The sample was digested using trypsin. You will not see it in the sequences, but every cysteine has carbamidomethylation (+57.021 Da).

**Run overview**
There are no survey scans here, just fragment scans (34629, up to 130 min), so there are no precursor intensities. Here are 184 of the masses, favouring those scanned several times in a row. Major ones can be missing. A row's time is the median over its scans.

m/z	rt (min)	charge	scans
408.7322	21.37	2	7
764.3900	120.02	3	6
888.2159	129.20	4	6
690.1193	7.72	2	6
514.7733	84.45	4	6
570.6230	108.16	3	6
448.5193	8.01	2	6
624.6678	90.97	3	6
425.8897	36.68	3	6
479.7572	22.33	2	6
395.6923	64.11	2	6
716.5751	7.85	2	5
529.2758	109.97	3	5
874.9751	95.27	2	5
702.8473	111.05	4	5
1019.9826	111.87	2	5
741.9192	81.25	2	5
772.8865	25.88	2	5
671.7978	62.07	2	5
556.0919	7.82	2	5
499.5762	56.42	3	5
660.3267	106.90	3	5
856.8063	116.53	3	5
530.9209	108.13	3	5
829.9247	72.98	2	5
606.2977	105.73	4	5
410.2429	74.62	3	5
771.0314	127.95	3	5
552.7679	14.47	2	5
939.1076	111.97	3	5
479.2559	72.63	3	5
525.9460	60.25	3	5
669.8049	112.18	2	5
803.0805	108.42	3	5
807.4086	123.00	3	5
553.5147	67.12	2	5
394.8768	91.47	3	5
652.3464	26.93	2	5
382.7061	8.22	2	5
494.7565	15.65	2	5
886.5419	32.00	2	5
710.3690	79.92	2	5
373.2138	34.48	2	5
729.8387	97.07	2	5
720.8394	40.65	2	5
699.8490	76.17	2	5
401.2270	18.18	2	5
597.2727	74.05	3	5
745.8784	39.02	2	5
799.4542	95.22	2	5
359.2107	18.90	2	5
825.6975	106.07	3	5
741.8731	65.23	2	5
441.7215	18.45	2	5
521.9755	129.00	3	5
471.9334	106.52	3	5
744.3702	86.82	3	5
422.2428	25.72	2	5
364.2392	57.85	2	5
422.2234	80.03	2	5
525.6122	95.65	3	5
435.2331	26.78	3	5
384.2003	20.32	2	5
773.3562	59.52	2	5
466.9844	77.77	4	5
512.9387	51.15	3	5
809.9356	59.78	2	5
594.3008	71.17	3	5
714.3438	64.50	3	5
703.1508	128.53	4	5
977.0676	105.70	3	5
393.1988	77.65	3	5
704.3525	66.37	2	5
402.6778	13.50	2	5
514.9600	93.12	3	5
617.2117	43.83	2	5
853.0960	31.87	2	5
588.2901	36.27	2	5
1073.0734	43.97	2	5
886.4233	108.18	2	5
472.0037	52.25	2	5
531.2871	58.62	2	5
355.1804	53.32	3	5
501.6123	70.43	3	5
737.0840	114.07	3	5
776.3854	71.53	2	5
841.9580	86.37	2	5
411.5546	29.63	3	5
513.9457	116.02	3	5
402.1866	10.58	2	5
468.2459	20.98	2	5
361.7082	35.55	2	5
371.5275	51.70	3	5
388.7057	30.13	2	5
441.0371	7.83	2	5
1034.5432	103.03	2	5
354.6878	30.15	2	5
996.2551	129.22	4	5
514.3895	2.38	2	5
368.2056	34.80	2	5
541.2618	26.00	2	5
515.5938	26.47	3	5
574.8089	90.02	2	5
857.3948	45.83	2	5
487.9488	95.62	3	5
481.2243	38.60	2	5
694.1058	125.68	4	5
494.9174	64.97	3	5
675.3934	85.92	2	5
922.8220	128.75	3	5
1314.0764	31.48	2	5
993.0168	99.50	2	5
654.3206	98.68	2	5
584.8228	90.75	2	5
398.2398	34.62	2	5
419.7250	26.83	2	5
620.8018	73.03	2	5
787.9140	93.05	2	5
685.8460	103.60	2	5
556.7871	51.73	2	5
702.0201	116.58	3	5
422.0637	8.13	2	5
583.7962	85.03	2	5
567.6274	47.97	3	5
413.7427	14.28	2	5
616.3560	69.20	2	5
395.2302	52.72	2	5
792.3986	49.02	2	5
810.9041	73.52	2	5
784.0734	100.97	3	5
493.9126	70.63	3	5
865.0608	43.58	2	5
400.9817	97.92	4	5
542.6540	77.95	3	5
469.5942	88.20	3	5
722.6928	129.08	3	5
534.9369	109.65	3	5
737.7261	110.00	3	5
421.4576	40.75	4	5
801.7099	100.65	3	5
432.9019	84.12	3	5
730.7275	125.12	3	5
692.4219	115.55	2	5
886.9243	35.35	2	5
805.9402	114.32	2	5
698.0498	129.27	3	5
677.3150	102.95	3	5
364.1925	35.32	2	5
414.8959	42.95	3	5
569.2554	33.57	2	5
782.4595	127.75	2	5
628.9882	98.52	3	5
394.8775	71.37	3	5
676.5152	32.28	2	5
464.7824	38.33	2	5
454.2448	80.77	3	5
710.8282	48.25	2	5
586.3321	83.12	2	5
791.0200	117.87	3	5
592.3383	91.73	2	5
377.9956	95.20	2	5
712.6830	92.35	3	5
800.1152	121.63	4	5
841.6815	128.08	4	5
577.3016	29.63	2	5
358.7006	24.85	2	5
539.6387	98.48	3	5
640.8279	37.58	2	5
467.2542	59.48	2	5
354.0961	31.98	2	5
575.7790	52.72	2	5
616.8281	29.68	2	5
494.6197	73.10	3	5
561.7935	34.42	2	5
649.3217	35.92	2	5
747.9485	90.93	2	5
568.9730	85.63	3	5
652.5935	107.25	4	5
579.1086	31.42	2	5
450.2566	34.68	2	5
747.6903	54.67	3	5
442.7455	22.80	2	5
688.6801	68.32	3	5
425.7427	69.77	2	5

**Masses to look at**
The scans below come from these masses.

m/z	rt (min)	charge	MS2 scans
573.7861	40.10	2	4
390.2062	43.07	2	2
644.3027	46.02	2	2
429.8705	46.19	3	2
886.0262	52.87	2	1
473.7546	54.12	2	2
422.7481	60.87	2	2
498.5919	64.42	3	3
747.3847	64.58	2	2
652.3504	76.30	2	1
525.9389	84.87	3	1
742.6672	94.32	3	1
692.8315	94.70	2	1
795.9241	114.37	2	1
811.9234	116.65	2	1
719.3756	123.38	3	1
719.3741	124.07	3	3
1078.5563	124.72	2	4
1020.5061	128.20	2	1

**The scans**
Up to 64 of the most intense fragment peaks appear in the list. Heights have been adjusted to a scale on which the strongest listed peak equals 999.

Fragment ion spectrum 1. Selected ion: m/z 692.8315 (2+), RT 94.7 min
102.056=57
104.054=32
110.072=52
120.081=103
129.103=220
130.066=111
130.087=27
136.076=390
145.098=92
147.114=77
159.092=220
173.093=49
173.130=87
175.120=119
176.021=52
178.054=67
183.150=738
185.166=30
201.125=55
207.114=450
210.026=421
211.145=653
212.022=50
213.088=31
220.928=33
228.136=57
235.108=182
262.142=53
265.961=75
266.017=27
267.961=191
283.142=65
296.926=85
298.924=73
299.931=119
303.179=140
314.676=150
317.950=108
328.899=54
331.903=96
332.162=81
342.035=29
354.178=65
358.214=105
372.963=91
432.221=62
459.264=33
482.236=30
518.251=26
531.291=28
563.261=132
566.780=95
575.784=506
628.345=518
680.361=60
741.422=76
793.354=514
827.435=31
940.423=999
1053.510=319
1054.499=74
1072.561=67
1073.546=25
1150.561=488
Assignments:
175.120 → y1+
303.179 → y2+
432.221 → y3+
563.261 → y4+
793.354 → y6+
940.423 → y7+
1053.510 → y8+
1150.561 → y9+
575.784 → y9++
235.108 → b2+
332.162 → b3+
518.251 → y8-H2O++
566.780 → y9-H2O++
207.114 → a2+
183.150 → internal PL-CO
211.145 → internal PL
358.214 → internal PLF
459.264 → internal PLFT
102.056 → imm. E
104.054 → imm. M
120.081 → imm. F
136.076 → imm. Y
Peptide: AYPLFTEMEQR [0.99]

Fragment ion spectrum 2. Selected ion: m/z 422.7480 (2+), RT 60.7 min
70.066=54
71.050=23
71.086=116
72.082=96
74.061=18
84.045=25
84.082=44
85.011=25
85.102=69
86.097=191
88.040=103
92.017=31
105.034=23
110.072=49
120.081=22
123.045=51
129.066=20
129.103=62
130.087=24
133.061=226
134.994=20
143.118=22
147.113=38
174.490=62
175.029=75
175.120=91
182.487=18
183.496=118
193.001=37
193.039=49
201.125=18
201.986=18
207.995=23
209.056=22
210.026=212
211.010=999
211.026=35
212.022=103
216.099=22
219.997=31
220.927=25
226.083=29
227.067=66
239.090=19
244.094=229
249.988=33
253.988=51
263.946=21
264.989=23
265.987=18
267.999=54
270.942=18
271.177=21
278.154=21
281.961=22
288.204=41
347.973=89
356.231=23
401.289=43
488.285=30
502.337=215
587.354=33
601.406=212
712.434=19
Assignments:
175.120 → y1+
288.204 → y2+
401.289 → y3+
502.337 → y4+
601.406 → y5+
244.094 → b2+
271.177 → y2-NH3+
712.434 → y6-NH3+
356.231 → y6-H2O++
226.083 → b2-H2O+
227.067 → b2-NH3+
88.040 → a1+
216.099 → a2+
72.082 → imm. V
74.061 → imm. T
84.045 → imm. Q-NH3
86.097 → imm. L/I
Peptide: DQVTLLR [0.85]

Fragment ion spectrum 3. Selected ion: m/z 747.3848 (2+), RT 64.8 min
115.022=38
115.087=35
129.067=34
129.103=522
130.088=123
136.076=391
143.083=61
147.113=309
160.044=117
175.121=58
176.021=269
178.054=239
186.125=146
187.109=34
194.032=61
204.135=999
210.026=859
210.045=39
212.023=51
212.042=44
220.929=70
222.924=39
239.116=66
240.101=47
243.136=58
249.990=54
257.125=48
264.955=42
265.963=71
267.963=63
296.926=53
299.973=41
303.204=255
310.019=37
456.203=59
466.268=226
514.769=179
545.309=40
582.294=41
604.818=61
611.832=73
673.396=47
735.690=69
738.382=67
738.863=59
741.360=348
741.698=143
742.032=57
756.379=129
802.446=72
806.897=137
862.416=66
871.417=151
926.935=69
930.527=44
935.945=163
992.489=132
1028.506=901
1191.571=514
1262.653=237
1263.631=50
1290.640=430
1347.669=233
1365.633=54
Assignments:
147.113 → y1+
204.135 → y2+
303.204 → y3+
466.268 → y4+
611.832 → y11++
143.083 → b2+
1028.506 → b10+
1191.571 → b11+
1290.640 → b12+
1347.669 → b13+
129.103 → y1-H2O+
130.088 → y1-NH3+
186.125 → y2-H2O+
187.109 → y2-NH3+
115.087 → a2+
1262.653 → a12+
738.382 → precursor-H2O++
136.076 → imm. Y
Peptide: AAEGDRVTIDYVGK [0.90]

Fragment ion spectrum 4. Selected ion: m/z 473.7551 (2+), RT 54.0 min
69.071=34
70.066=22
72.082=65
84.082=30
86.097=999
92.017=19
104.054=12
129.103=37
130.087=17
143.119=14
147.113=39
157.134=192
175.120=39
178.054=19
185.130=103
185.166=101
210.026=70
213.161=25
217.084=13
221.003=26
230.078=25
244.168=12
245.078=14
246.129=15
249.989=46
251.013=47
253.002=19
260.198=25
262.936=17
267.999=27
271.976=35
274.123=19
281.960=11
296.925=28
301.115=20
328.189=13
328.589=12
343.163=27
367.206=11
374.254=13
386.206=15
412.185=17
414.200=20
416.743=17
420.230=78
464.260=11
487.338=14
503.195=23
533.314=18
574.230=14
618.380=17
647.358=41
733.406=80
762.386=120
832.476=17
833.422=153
Assignments:
147.113 → y1+
260.198 → y2+
420.230 → y3+
533.314 → y4+
647.358 → y5+
762.386 → y6+
833.422 → y7+
185.130 → b2+
414.200 → b4+
129.103 → y1-H2O+
130.087 → y1-NH3+
157.134 → a2+
386.206 → a4+
230.078 → internal DN
246.129 → internal IC-CO
274.123 → internal IC
301.115 → internal ADN
343.163 → internal DNI
503.195 → internal DNIC
84.082 → imm. K-NH3
86.097 → imm. L/I
Peptide: IADNICIK [0.99]
Probably mixed in: IVDMIAKR/2 at m/z 473.28, with y1+ 175.120, b2+ 213.161, b3+ 328.189, y3+ 374.254, y4+ 487.338, y5+ 618.380, y6+ 733.406, y7+ 832.476

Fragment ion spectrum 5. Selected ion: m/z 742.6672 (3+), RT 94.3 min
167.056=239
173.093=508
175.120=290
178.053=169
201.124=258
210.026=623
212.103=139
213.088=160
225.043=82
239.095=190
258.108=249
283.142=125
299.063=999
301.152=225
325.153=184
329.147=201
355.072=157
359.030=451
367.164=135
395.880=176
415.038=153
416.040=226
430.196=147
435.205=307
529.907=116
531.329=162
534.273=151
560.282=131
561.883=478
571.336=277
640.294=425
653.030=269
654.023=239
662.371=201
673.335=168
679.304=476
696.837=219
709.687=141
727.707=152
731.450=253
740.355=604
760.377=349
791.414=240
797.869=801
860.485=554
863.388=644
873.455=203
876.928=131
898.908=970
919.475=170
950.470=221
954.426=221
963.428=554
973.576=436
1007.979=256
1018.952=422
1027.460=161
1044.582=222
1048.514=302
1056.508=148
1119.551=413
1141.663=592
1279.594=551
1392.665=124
Assignments:
175.120 → y1+
435.205 → y3+
534.273 → y4+
662.371 → y5+
791.414 → y6+
919.475 → y7+
1048.514 → y8+
1119.551 → y9+
560.282 → y9++
1279.594 → y10+
640.294 → y10++
1392.665 → y11+
696.837 → y11++
740.355 → y12++
797.869 → y13++
863.388 → y14++
898.908 → y15++
963.428 → y16++
1027.460 → y17++
173.093 → b2+
301.152 → b3+
430.196 → b4+
954.426 → y16-H2O++
1018.952 → y17-NH3++
283.142 → b3-H2O+
201.124 → internal SL
258.108 → internal QE
329.147 → internal AQE
Peptide: TAQEAMDSLCAEQEKVMER [0.99]

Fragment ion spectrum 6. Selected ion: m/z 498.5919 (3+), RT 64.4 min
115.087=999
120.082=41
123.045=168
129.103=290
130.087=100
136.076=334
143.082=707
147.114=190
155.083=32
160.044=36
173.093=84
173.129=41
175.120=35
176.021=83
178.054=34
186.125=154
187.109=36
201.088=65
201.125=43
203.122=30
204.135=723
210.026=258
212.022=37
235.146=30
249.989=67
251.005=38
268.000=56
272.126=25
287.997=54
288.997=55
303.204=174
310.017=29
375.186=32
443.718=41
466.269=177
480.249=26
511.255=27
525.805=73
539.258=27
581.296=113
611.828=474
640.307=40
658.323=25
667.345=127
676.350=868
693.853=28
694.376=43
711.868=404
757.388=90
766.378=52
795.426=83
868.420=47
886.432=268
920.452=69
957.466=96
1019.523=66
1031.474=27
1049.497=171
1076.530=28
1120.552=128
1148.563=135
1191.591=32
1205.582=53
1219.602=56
The same neutral mass as scan 3, at another charge and at about the same time. Recurring here: scan 3's b2+, y1+, y2+, y3+, y4+ and y11++.
Assignments:
147.114 → y1+
204.135 → y2+
303.204 → y3+
466.269 → y4+
581.296 → y5+
694.376 → y6+
795.426 → y7+
525.805 → y9++
611.828 → y11++
676.350 → y12++
711.868 → y13++
143.082 → b2+
272.126 → b3+
129.103 → y1-H2O+
130.087 → y1-NH3+
186.125 → y2-H2O+
187.109 → y2-NH3+
667.345 → y12-H2O++
115.087 → a2+
173.093 → internal AE-CO
173.129 → internal VT-CO
201.088 → internal AE
201.125 → internal VT
136.076 → imm. Y
Peptide: AAEGDRVTIDYVGK [0.99]

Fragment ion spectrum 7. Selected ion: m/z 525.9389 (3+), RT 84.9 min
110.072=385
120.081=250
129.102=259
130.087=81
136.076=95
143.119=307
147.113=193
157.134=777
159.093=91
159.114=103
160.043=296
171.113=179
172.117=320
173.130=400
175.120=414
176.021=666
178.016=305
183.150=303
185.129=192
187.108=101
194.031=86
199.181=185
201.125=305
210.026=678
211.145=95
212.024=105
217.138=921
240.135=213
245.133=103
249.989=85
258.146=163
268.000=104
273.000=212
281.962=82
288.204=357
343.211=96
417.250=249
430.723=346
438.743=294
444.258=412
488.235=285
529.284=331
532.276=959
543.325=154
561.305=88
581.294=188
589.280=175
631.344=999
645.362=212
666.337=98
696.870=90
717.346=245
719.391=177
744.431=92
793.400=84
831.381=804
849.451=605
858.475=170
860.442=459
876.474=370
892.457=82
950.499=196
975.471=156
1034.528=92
Assignments:
175.120 → y1+
288.204 → y2+
417.250 → y3+
645.362 → y5+
860.442 → y7+
430.723 → y7++
975.471 → y8+
488.235 → y8++
129.102 → b2++
Peptide: KKDEVDQSVEELR via the M+1 peak [0.99]

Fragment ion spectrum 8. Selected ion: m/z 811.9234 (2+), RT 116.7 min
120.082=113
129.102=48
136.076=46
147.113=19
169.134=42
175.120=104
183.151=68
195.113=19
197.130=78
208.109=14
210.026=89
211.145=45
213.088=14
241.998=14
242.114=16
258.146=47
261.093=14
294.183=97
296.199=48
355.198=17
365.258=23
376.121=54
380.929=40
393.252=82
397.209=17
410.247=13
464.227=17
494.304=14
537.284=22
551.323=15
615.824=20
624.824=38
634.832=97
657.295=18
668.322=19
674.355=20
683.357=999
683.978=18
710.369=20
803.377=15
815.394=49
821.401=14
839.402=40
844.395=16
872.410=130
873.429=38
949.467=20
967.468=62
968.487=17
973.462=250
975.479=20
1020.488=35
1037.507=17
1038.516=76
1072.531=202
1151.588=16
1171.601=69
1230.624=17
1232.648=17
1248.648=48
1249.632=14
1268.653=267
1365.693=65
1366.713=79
Assignments:
175.120 → y1+
537.284 → y4+
668.322 → y5+
815.394 → y6+
872.410 → y7+
973.462 → y8+
1072.531 → y9+
1171.601 → y10+
1268.653 → y11+
634.832 → y11++
683.357 → y12++
258.146 → b3+
355.198 → b4+
551.323 → b6+
674.355 → y12-H2O++
169.134 → internal PV-CO
183.151 → internal LP-CO
195.113 → internal PP
197.130 → internal PV
211.145 → internal LP
294.183 → internal PPV
296.199 → internal PVV
393.252 → internal PPVV
494.304 → internal PPVVT
120.082 → imm. F
Peptide: SGLPPVVTGFMFNTR [0.99]

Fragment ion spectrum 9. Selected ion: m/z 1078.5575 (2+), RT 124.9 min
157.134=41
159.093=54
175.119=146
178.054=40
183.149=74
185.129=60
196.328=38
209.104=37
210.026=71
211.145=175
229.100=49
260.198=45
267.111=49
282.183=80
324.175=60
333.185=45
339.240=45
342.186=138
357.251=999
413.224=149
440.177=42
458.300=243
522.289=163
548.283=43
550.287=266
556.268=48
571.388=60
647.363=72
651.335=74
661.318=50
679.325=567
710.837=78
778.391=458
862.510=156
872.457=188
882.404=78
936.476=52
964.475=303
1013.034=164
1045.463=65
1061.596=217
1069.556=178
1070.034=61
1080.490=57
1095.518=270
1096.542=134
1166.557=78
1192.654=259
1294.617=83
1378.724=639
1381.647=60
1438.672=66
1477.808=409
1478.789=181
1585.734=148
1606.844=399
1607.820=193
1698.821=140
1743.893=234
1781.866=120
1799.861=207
Assignments:
260.198 → y2+
357.251 → y3+
458.300 → y4+
571.388 → y5+
862.510 → y8+
1061.596 → y10+
1192.654 → y11+
1378.724 → y12+
1477.808 → y13+
1606.844 → y14+
1743.893 → y15+
872.457 → y15++
1013.034 → y18++
229.100 → b2+
342.186 → b3+
413.224 → b4+
550.287 → b5+
679.325 → b6+
778.391 → b7+
964.475 → b8+
1095.518 → b9+
1166.557 → b10+
1294.617 → b11+
1381.647 → b12+
1438.672 → b13+
1585.734 → b14+
1698.821 → b15+
1799.861 → b16+
339.240 → y3-H2O+
324.175 → b3-H2O+
661.318 → b6-H2O+
710.837 → b13-H2O++
1781.866 → b16-H2O+
522.289 → a5+
651.335 → a6+
936.476 → a8+
1069.556 → precursor-H2O++
1070.034 → precursor-NH3++
157.134 → internal LA-CO
183.149 → internal PL-CO
185.129 → internal LA
209.104 → internal AH
211.145 → internal PL
267.111 → internal HE
282.183 → internal PLA
548.283 → internal PLAHE
159.093 → imm. W
Peptide: MPLAHEVWMAQSGFLTPLK [0.99]

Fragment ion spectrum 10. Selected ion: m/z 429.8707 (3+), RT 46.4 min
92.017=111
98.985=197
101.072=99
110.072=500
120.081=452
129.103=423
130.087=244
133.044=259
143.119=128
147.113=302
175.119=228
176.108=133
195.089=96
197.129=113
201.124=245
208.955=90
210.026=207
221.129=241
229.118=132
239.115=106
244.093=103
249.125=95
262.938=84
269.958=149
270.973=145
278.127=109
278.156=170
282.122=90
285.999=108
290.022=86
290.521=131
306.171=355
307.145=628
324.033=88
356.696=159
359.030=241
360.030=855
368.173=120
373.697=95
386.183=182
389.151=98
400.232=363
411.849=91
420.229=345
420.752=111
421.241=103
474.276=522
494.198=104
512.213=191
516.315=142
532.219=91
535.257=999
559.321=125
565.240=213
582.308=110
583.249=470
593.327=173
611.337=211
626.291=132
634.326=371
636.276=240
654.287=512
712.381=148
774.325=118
Assignments:
147.113 → y1+
307.145 → y2+
420.229 → y3+
535.257 → y4+
634.326 → y5+
282.122 → b3+
512.213 → b5+
583.249 → b6+
654.287 → b7+
129.103 → y1-H2O+
130.087 → y1-NH3+
494.198 → b5-H2O+
565.240 → b6-H2O+
636.276 → b7-H2O+
368.173 → b8-H2O++
626.291 → a7+
389.151 → internal DLC
110.072 → imm. H
133.044 → imm. C(cam)
Peptide: SGHTEAAVDLCK [0.99]

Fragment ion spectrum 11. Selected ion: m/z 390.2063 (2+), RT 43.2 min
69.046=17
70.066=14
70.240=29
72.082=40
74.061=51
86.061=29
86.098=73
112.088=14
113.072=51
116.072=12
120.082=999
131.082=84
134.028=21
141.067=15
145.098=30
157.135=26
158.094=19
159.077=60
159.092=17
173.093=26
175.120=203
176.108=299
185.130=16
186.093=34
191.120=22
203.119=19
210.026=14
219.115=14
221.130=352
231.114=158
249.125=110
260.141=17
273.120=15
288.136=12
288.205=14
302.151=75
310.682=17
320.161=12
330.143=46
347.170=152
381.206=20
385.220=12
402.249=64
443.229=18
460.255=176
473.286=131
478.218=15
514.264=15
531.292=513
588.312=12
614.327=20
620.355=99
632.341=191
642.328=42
Assignments:
175.120 → y1+
347.170 → y3+
460.255 → y4+
531.292 → y5+
632.341 → y6+
249.125 → b2+
320.161 → b3+
158.094 → y1-NH3+
273.120 → y2-NH3+
330.143 → y3-NH3+
443.229 → y4-NH3+
514.264 → y5-NH3+
614.327 → y6-H2O+
231.114 → b2-H2O+
302.151 → b3-H2O+
221.130 → a2+
381.206 → precursor-H2O++
145.098 → internal TA-CO
157.135 → internal AL-CO
173.093 → internal TA
185.130 → internal AL
74.061 → imm. T
86.098 → imm. L/I
112.088 → imm. R-NH3
120.082 → imm. F
Peptide: FTALGDR [0.99]

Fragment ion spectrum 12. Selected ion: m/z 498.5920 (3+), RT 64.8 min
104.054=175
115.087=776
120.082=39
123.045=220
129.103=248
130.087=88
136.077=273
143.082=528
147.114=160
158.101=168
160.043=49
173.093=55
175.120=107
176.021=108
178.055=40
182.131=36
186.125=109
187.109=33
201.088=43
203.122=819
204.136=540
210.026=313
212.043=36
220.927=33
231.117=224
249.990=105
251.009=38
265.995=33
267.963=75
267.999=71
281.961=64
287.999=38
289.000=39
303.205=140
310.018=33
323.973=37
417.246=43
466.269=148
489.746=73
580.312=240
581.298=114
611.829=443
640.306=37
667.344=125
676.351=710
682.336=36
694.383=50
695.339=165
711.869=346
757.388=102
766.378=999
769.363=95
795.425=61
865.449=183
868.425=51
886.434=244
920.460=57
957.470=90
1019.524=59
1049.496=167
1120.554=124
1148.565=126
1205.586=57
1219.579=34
Same precursor as scan 6 and at about the same time. The peaks in common include scan 6's y3+, y4+, y5+, y6+, y7+, y11++, y12++ and y13++.
Assignments:
147.114 → y1+
204.136 → y2+
303.205 → y3+
466.269 → y4+
581.298 → y5+
694.383 → y6+
795.425 → y7+
611.829 → y11++
676.351 → y12++
711.869 → y13++
143.082 → b2+
129.103 → y1-H2O+
130.087 → y1-NH3+
186.125 → y2-H2O+
187.109 → y2-NH3+
667.344 → y12-H2O++
115.087 → a2+
173.093 → internal AE-CO
201.088 → internal AE
136.077 → imm. Y
Peptide: AAEGDRVTIDYVGK [0.99]

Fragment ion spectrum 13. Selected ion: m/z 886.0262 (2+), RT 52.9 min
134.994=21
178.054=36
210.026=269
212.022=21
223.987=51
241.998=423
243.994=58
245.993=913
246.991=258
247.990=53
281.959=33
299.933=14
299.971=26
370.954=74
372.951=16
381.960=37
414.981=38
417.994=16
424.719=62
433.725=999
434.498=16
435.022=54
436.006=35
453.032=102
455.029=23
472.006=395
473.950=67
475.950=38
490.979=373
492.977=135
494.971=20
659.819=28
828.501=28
Assignments: none
Peptide: no peptide assigned

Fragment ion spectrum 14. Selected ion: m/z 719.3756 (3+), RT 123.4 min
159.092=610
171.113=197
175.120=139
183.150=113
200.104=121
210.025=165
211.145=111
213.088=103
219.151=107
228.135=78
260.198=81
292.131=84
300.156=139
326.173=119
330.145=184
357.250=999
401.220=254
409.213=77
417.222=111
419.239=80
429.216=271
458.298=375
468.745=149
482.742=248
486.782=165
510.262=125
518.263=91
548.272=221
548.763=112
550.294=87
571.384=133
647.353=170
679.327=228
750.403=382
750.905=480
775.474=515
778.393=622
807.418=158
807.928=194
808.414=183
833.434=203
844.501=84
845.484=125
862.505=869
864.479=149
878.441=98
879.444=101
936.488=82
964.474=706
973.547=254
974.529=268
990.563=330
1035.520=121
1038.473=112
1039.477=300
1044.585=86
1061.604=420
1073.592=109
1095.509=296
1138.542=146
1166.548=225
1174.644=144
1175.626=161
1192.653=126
Same neutral mass as scan 9, at another charge, but 2 min earlier. The peaks in common include that scan's b10+, y2+, y3+, y4+, y5+, y8+, y10+ and y11+.
Assignments:
260.198 → y2+
357.250 → y3+
458.298 → y4+
571.384 → y5+
775.474 → y7+
862.505 → y8+
990.563 → y9+
1061.604 → y10+
1192.653 → y11+
679.327 → b6+
778.393 → b7+
964.474 → b8+
482.742 → b8++
1095.509 → b9+
1166.548 → b10+
844.501 → y8-H2O+
845.484 → y8-NH3+
973.547 → y9-NH3+
486.782 → y9-H2O++
1044.585 → y10-NH3+
1174.644 → y11-H2O+
1175.626 → y11-NH3+
750.403 → a7+
183.150 → internal PL-CO
200.104 → internal AQ
211.145 → internal PL
292.131 → internal SGF
419.239 → internal PLAH
647.353 → internal PLAHEV
159.092 → imm. W
Peptide: MPLAHEVWMAQSGFLTPLK [0.99]

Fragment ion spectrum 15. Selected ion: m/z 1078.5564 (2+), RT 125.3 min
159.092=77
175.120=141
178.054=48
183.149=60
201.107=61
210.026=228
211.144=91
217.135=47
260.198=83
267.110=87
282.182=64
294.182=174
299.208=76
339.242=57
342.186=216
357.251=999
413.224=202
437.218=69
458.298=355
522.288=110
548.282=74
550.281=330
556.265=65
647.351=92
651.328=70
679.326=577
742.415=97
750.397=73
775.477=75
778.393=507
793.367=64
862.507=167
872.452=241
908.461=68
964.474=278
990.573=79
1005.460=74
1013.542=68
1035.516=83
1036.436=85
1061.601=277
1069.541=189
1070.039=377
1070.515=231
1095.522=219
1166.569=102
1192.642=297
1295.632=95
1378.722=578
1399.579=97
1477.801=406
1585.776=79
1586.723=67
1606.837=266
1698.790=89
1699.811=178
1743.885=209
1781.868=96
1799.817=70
The same precursor as scan 9 and at about the same time. Recurring here: scan 9's y8+, y10+, y11+, y12+, y13+, y14+, y15+ and y15++.
Assignments:
260.198 → y2+
357.251 → y3+
458.298 → y4+
775.477 → y7+
862.507 → y8+
990.573 → y9+
1061.601 → y10+
1192.642 → y11+
1378.722 → y12+
1477.801 → y13+
1606.837 → y14+
1743.885 → y15+
872.452 → y15++
342.186 → b3+
413.224 → b4+
550.281 → b5+
679.326 → b6+
778.393 → b7+
964.474 → b8+
1095.522 → b9+
793.367 → b14++
339.242 → y3-H2O+
1781.868 → b16-H2O+
201.107 → a2+
522.288 → a5+
651.328 → a6+
750.397 → a7+
1069.541 → precursor-H2O++
1070.039 → precursor-NH3++
183.149 → internal PL-CO
211.144 → internal PL
267.110 → internal HE
282.182 → internal PLA
437.218 → internal AHEV
548.282 → internal PLAHE
647.351 → internal PLAHEV
159.092 → imm. W
Peptide: MPLAHEVWMAQSGFLTPLK [0.99]

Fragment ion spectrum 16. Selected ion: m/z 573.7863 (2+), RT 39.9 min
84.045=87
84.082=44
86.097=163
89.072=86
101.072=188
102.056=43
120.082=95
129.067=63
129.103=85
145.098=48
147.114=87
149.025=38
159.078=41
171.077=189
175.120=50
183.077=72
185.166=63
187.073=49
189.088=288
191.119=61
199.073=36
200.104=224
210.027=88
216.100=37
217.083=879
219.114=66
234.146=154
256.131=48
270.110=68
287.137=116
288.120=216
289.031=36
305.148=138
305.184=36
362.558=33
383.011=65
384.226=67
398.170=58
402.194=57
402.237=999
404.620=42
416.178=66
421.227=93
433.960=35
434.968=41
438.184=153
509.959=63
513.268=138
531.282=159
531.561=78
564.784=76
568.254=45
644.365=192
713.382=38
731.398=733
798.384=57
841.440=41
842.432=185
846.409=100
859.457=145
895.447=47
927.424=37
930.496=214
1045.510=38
Assignments:
147.114 → y1+
234.146 → y2+
305.184 → y3+
402.237 → y4+
531.282 → y5+
644.365 → y6+
731.398 → y7+
859.457 → y8+
930.496 → y9+
217.083 → b2+
288.120 → b3+
416.178 → b4+
129.103 → y1-H2O+
384.226 → y4-H2O+
513.268 → y5-H2O+
713.382 → y7-H2O+
841.440 → y8-H2O+
842.432 → y8-NH3+
421.227 → y8-H2O++
199.073 → b2-H2O+
270.110 → b3-H2O+
398.170 → b4-H2O+
189.088 → a2+
564.784 → precursor-H2O++
159.078 → internal AS
187.073 → internal DA
200.104 → internal AQ
216.100 → internal QS
256.131 → internal PAS
287.137 → internal AQS
84.045 → imm. E-H2O
84.082 → imm. K-NH3
86.097 → imm. L/I
101.072 → imm. Q
102.056 → imm. E
Peptide: TDAQSLEPASK [0.99]

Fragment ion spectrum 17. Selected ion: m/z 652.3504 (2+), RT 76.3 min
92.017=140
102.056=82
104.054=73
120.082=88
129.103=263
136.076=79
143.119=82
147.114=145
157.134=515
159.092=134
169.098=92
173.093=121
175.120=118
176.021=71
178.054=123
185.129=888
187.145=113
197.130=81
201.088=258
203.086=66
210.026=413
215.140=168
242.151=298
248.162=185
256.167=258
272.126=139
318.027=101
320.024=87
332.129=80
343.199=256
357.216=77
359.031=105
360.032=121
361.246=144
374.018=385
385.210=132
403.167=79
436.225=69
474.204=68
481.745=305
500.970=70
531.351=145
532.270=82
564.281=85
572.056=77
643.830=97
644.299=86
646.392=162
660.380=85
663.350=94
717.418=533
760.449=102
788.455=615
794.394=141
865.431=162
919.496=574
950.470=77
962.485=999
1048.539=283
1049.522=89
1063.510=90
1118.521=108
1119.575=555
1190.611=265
Assignments:
147.114 → y1+
248.162 → y2+
361.246 → y3+
531.351 → y5+
717.418 → y7+
788.455 → y8+
919.496 → y9+
1048.539 → y10+
1119.575 → y11+
1190.611 → y12+
185.129 → b2+
256.167 → b3+
385.210 → b4+
129.103 → y1-H2O+
157.134 → a2+
357.216 → a4+
173.093 → internal AE-CO
187.145 → internal IT-CO
197.130 → internal IT-H2O
201.088 → internal AE
203.086 → internal MA
215.140 → internal IT
272.126 → internal AAE
332.129 → internal AEM
403.167 → internal AAEM
102.056 → imm. E
104.054 → imm. M
Peptide: IAAEMAGEGLITK [0.99]
Probably mixed in: GALTPAMVQSMAK/2 at m/z 652.84, with b3+ 242.151, b4+ 343.199, y4+ 436.225, y5+ 564.281, y6+ 663.350, y7+ 794.394, y8+ 865.431, y9+ 962.485

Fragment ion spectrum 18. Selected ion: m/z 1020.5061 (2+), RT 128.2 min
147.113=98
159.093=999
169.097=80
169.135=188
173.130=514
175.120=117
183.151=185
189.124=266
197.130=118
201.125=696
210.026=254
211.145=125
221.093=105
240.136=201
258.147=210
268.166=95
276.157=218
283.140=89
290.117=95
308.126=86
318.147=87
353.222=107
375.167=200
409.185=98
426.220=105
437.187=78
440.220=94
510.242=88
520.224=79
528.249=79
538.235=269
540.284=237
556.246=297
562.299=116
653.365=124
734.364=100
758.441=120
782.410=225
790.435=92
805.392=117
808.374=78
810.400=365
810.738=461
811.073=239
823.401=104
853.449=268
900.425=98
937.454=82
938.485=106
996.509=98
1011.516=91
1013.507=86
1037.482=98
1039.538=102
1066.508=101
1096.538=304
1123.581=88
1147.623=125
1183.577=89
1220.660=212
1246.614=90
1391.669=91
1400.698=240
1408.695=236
Assignments:
189.124 → y2+
276.157 → y3+
221.093 → b2+
308.126 → b3+
556.246 → b5+
823.401 → b8+
1408.695 → b14+
258.147 → y3-H2O+
290.117 → b3-H2O+
437.187 → b4-H2O+
538.235 → b5-H2O+
805.392 → b8-H2O+
1391.669 → b14-NH3+
528.249 → a5+
1011.516 → precursor-H2O++
268.166 → internal PVA
540.284 → internal PVASNA
159.093 → imm. W
Peptide: GYSFTPVASNAIEAWGLSLG [0.90]

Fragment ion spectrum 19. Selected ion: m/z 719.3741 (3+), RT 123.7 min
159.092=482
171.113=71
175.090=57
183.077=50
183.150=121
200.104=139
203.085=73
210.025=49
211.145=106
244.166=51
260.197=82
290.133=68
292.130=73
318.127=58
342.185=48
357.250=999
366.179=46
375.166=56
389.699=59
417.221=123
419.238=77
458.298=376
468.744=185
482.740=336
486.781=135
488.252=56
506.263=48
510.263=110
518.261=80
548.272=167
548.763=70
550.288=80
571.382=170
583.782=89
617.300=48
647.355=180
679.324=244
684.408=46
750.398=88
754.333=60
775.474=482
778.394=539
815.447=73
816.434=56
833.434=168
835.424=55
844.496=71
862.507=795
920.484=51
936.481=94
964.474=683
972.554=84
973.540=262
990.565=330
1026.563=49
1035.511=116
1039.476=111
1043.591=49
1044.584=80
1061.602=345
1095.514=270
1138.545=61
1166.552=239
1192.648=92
The same neutral mass as scan 9, at another charge. The peaks in common include scan 9's b10+, y2+, y3+, y4+, y5+, y8+, y10+ and y11+.
Assignments:
260.197 → y2+
357.250 → y3+
458.298 → y4+
571.382 → y5+
775.474 → y7+
862.507 → y8+
990.565 → y9+
1061.602 → y10+
1192.648 → y11+
342.185 → b3+
679.324 → b6+
778.394 → b7+
389.699 → b7++
964.474 → b8+
482.740 → b8++
1095.514 → b9+
1166.552 → b10+
583.782 → b10++
844.496 → y8-H2O+
972.554 → y9-H2O+
973.540 → y9-NH3+
486.781 → y9-H2O++
1043.591 → y10-H2O+
1044.584 → y10-NH3+
750.398 → a7+
936.481 → a8+
175.090 → internal MA-CO
183.150 → internal PL-CO
200.104 → internal AQ
203.085 → internal MA
211.145 → internal PL
290.133 → internal WM-CO
292.130 → internal SGF
318.127 → internal WM
366.179 → internal HEV
647.355 → internal PLAHEV
159.092 → imm. W
Peptide: MPLAHEVWMAQSGFLTPLK [0.99]

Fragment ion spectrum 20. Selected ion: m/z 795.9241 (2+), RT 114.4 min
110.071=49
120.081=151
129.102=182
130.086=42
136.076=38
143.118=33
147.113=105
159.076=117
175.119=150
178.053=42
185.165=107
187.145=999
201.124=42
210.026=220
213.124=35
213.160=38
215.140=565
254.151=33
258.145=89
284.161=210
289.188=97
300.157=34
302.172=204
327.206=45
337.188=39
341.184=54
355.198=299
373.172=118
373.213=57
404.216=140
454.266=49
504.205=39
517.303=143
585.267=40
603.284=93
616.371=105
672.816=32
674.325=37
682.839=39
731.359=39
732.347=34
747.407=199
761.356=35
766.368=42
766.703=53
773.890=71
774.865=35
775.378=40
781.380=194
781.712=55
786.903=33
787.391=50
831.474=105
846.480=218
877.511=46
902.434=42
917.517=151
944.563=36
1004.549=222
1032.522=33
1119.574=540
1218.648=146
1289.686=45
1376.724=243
Assignments:
147.113 → y1+
289.188 → y3+
404.216 → y4+
517.303 → y5+
616.371 → y6+
747.407 → y7+
846.480 → y8+
917.517 → y9+
1004.549 → y10+
1119.574 → y11+
1218.648 → y12+
1289.686 → y13+
1376.724 → y14+
215.140 → b2+
302.172 → b3+
373.213 → b4+
129.102 → y1-H2O+
130.086 → y1-NH3+
201.124 → y2-NH3+
284.161 → b3-H2O+
355.198 → b4-H2O+
454.266 → b5-H2O+
187.145 → a2+
159.076 → internal SA
185.165 → internal VI-CO
213.160 → internal VI
258.145 → internal SAV
300.157 → internal IDA
373.172 → internal SAVD
Peptide: TLSAVDSAVMVIDAAK [0.99]

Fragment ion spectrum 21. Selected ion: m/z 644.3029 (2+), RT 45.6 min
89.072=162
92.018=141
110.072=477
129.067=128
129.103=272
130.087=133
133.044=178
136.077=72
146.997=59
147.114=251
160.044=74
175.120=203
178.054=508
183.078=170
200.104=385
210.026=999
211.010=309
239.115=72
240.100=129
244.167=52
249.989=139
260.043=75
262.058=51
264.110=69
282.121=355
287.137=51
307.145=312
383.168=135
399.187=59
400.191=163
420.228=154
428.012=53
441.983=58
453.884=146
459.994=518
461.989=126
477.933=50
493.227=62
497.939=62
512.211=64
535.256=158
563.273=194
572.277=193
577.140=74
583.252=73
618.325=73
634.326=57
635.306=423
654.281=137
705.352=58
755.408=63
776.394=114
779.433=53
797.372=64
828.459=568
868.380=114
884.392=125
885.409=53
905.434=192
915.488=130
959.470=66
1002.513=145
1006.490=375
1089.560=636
The same neutral mass as scan 10, in a different charge state. The peaks in common include that scan's b5+, b6+, b7+, y1+, y2+, y3+, y4+ and y5+.
Assignments:
147.114 → y1+
307.145 → y2+
420.228 → y3+
535.256 → y4+
634.326 → y5+
705.352 → y6+
776.394 → y7+
905.434 → y8+
1006.490 → y9+
572.277 → y10++
282.121 → b3+
383.168 → b4+
512.211 → b5+
583.252 → b6+
654.281 → b7+
868.380 → b9+
129.103 → y1-H2O+
130.087 → y1-NH3+
563.273 → y10-H2O++
264.110 → b3-H2O+
635.306 → precursor-H2O++
110.072 → imm. H
133.044 → imm. C(cam)
Peptide: SGHTEAAVDLCK [0.99]
Probably mixed in: AQSSSPISGVAER/2 at m/z 644.83, with y1+ 175.120, b2+ 200.104, b3+ 287.137, y6+ 618.325, y8+ 828.459, y9+ 915.488, y11+ 1089.560

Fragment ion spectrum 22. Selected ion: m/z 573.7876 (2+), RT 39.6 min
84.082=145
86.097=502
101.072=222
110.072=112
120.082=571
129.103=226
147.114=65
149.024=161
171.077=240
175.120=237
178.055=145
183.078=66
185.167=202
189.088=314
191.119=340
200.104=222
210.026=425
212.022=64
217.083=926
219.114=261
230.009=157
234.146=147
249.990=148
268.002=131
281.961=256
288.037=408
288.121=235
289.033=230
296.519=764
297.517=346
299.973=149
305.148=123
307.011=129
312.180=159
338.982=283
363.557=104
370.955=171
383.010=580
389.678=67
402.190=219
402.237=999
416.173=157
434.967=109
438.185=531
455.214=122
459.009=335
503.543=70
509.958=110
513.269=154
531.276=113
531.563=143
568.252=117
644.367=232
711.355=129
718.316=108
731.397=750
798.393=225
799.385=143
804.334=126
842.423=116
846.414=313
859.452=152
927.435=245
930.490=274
The same precursor as scan 16 and at about the same time. The peaks in common include scan 16's y1+, y2+, y4+, y5+, y6+, y7+, y8+ and y9+.
Assignments:
147.114 → y1+
234.146 → y2+
402.237 → y4+
531.276 → y5+
644.367 → y6+
731.397 → y7+
859.452 → y8+
930.490 → y9+
217.083 → b2+
288.121 → b3+
416.173 → b4+
129.103 → y1-H2O+
513.269 → y5-H2O+
842.423 → y8-NH3+
189.088 → a2+
84.082 → imm. K-NH3
86.097 → imm. L/I
101.072 → imm. Q
Peptide: TDAQSLEPASK [0.99]

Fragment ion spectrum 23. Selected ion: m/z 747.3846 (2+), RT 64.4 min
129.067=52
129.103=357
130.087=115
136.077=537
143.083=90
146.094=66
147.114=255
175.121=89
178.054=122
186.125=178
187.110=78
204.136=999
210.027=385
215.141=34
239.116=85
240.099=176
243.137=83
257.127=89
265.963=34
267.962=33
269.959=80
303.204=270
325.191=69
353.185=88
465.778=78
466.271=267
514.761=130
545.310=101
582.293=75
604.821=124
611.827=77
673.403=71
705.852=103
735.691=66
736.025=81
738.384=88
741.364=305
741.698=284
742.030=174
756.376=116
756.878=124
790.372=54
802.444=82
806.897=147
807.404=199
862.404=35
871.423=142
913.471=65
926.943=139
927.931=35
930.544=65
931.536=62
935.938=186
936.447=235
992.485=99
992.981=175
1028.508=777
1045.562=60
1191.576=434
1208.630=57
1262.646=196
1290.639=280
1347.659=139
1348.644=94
The same precursor as scan 3 and at about the same time. The peaks in common include scan 3's b11+, b12+, b13+, y1+, y2+, y3+, y4+ and y11++.
Assignments:
147.114 → y1+
204.136 → y2+
303.204 → y3+
466.271 → y4+
611.827 → y11++
143.083 → b2+
913.471 → b9+
1028.508 → b10+
514.761 → b10++
1191.576 → b11+
1290.639 → b12+
1347.659 → b13+
129.103 → y1-H2O+
130.087 → y1-NH3+
186.125 → y2-H2O+
187.110 → y2-NH3+
1262.646 → a12+
738.384 → precursor-H2O++
215.141 → internal TI
136.077 → imm. Y
Peptide: AAEGDRVTIDYVGK [0.99]
Probably mixed in: QQIEETTSDYDKEKLQER/3 at m/z 747.36, with y1+ 175.121, b2+ 257.127, y4+ 545.310, y5+ 673.403, y6+ 802.444, y7+ 930.544, y9+ 1208.630

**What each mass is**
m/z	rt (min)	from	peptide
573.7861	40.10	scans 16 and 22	TDAQSLEPASK
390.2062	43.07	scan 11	FTALGDR
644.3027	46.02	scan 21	SGHTEAAVDLCK
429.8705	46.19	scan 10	SGHTEAAVDLCK
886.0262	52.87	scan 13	no label
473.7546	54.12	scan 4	IADNICIK
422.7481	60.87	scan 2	DQVTLLR
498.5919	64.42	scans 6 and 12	AAEGDRVTIDYVGK
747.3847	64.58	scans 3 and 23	AAEGDRVTIDYVGK
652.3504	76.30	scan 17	IAAEMAGEGLITK
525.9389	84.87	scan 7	KKDEVDQSVEELR via the M+1 peak
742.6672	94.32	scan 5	TAQEAMDSLCAEQEKVMER
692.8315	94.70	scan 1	AYPLFTEMEQR
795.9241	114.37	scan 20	TLSAVDSAVMVIDAAK
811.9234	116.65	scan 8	SGLPPVVTGFMFNTR
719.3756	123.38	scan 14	MPLAHEVWMAQSGFLTPLK
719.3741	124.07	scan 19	MPLAHEVWMAQSGFLTPLK
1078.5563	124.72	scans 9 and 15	MPLAHEVWMAQSGFLTPLK
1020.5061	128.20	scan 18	GYSFTPVASNAIEAWGLSLG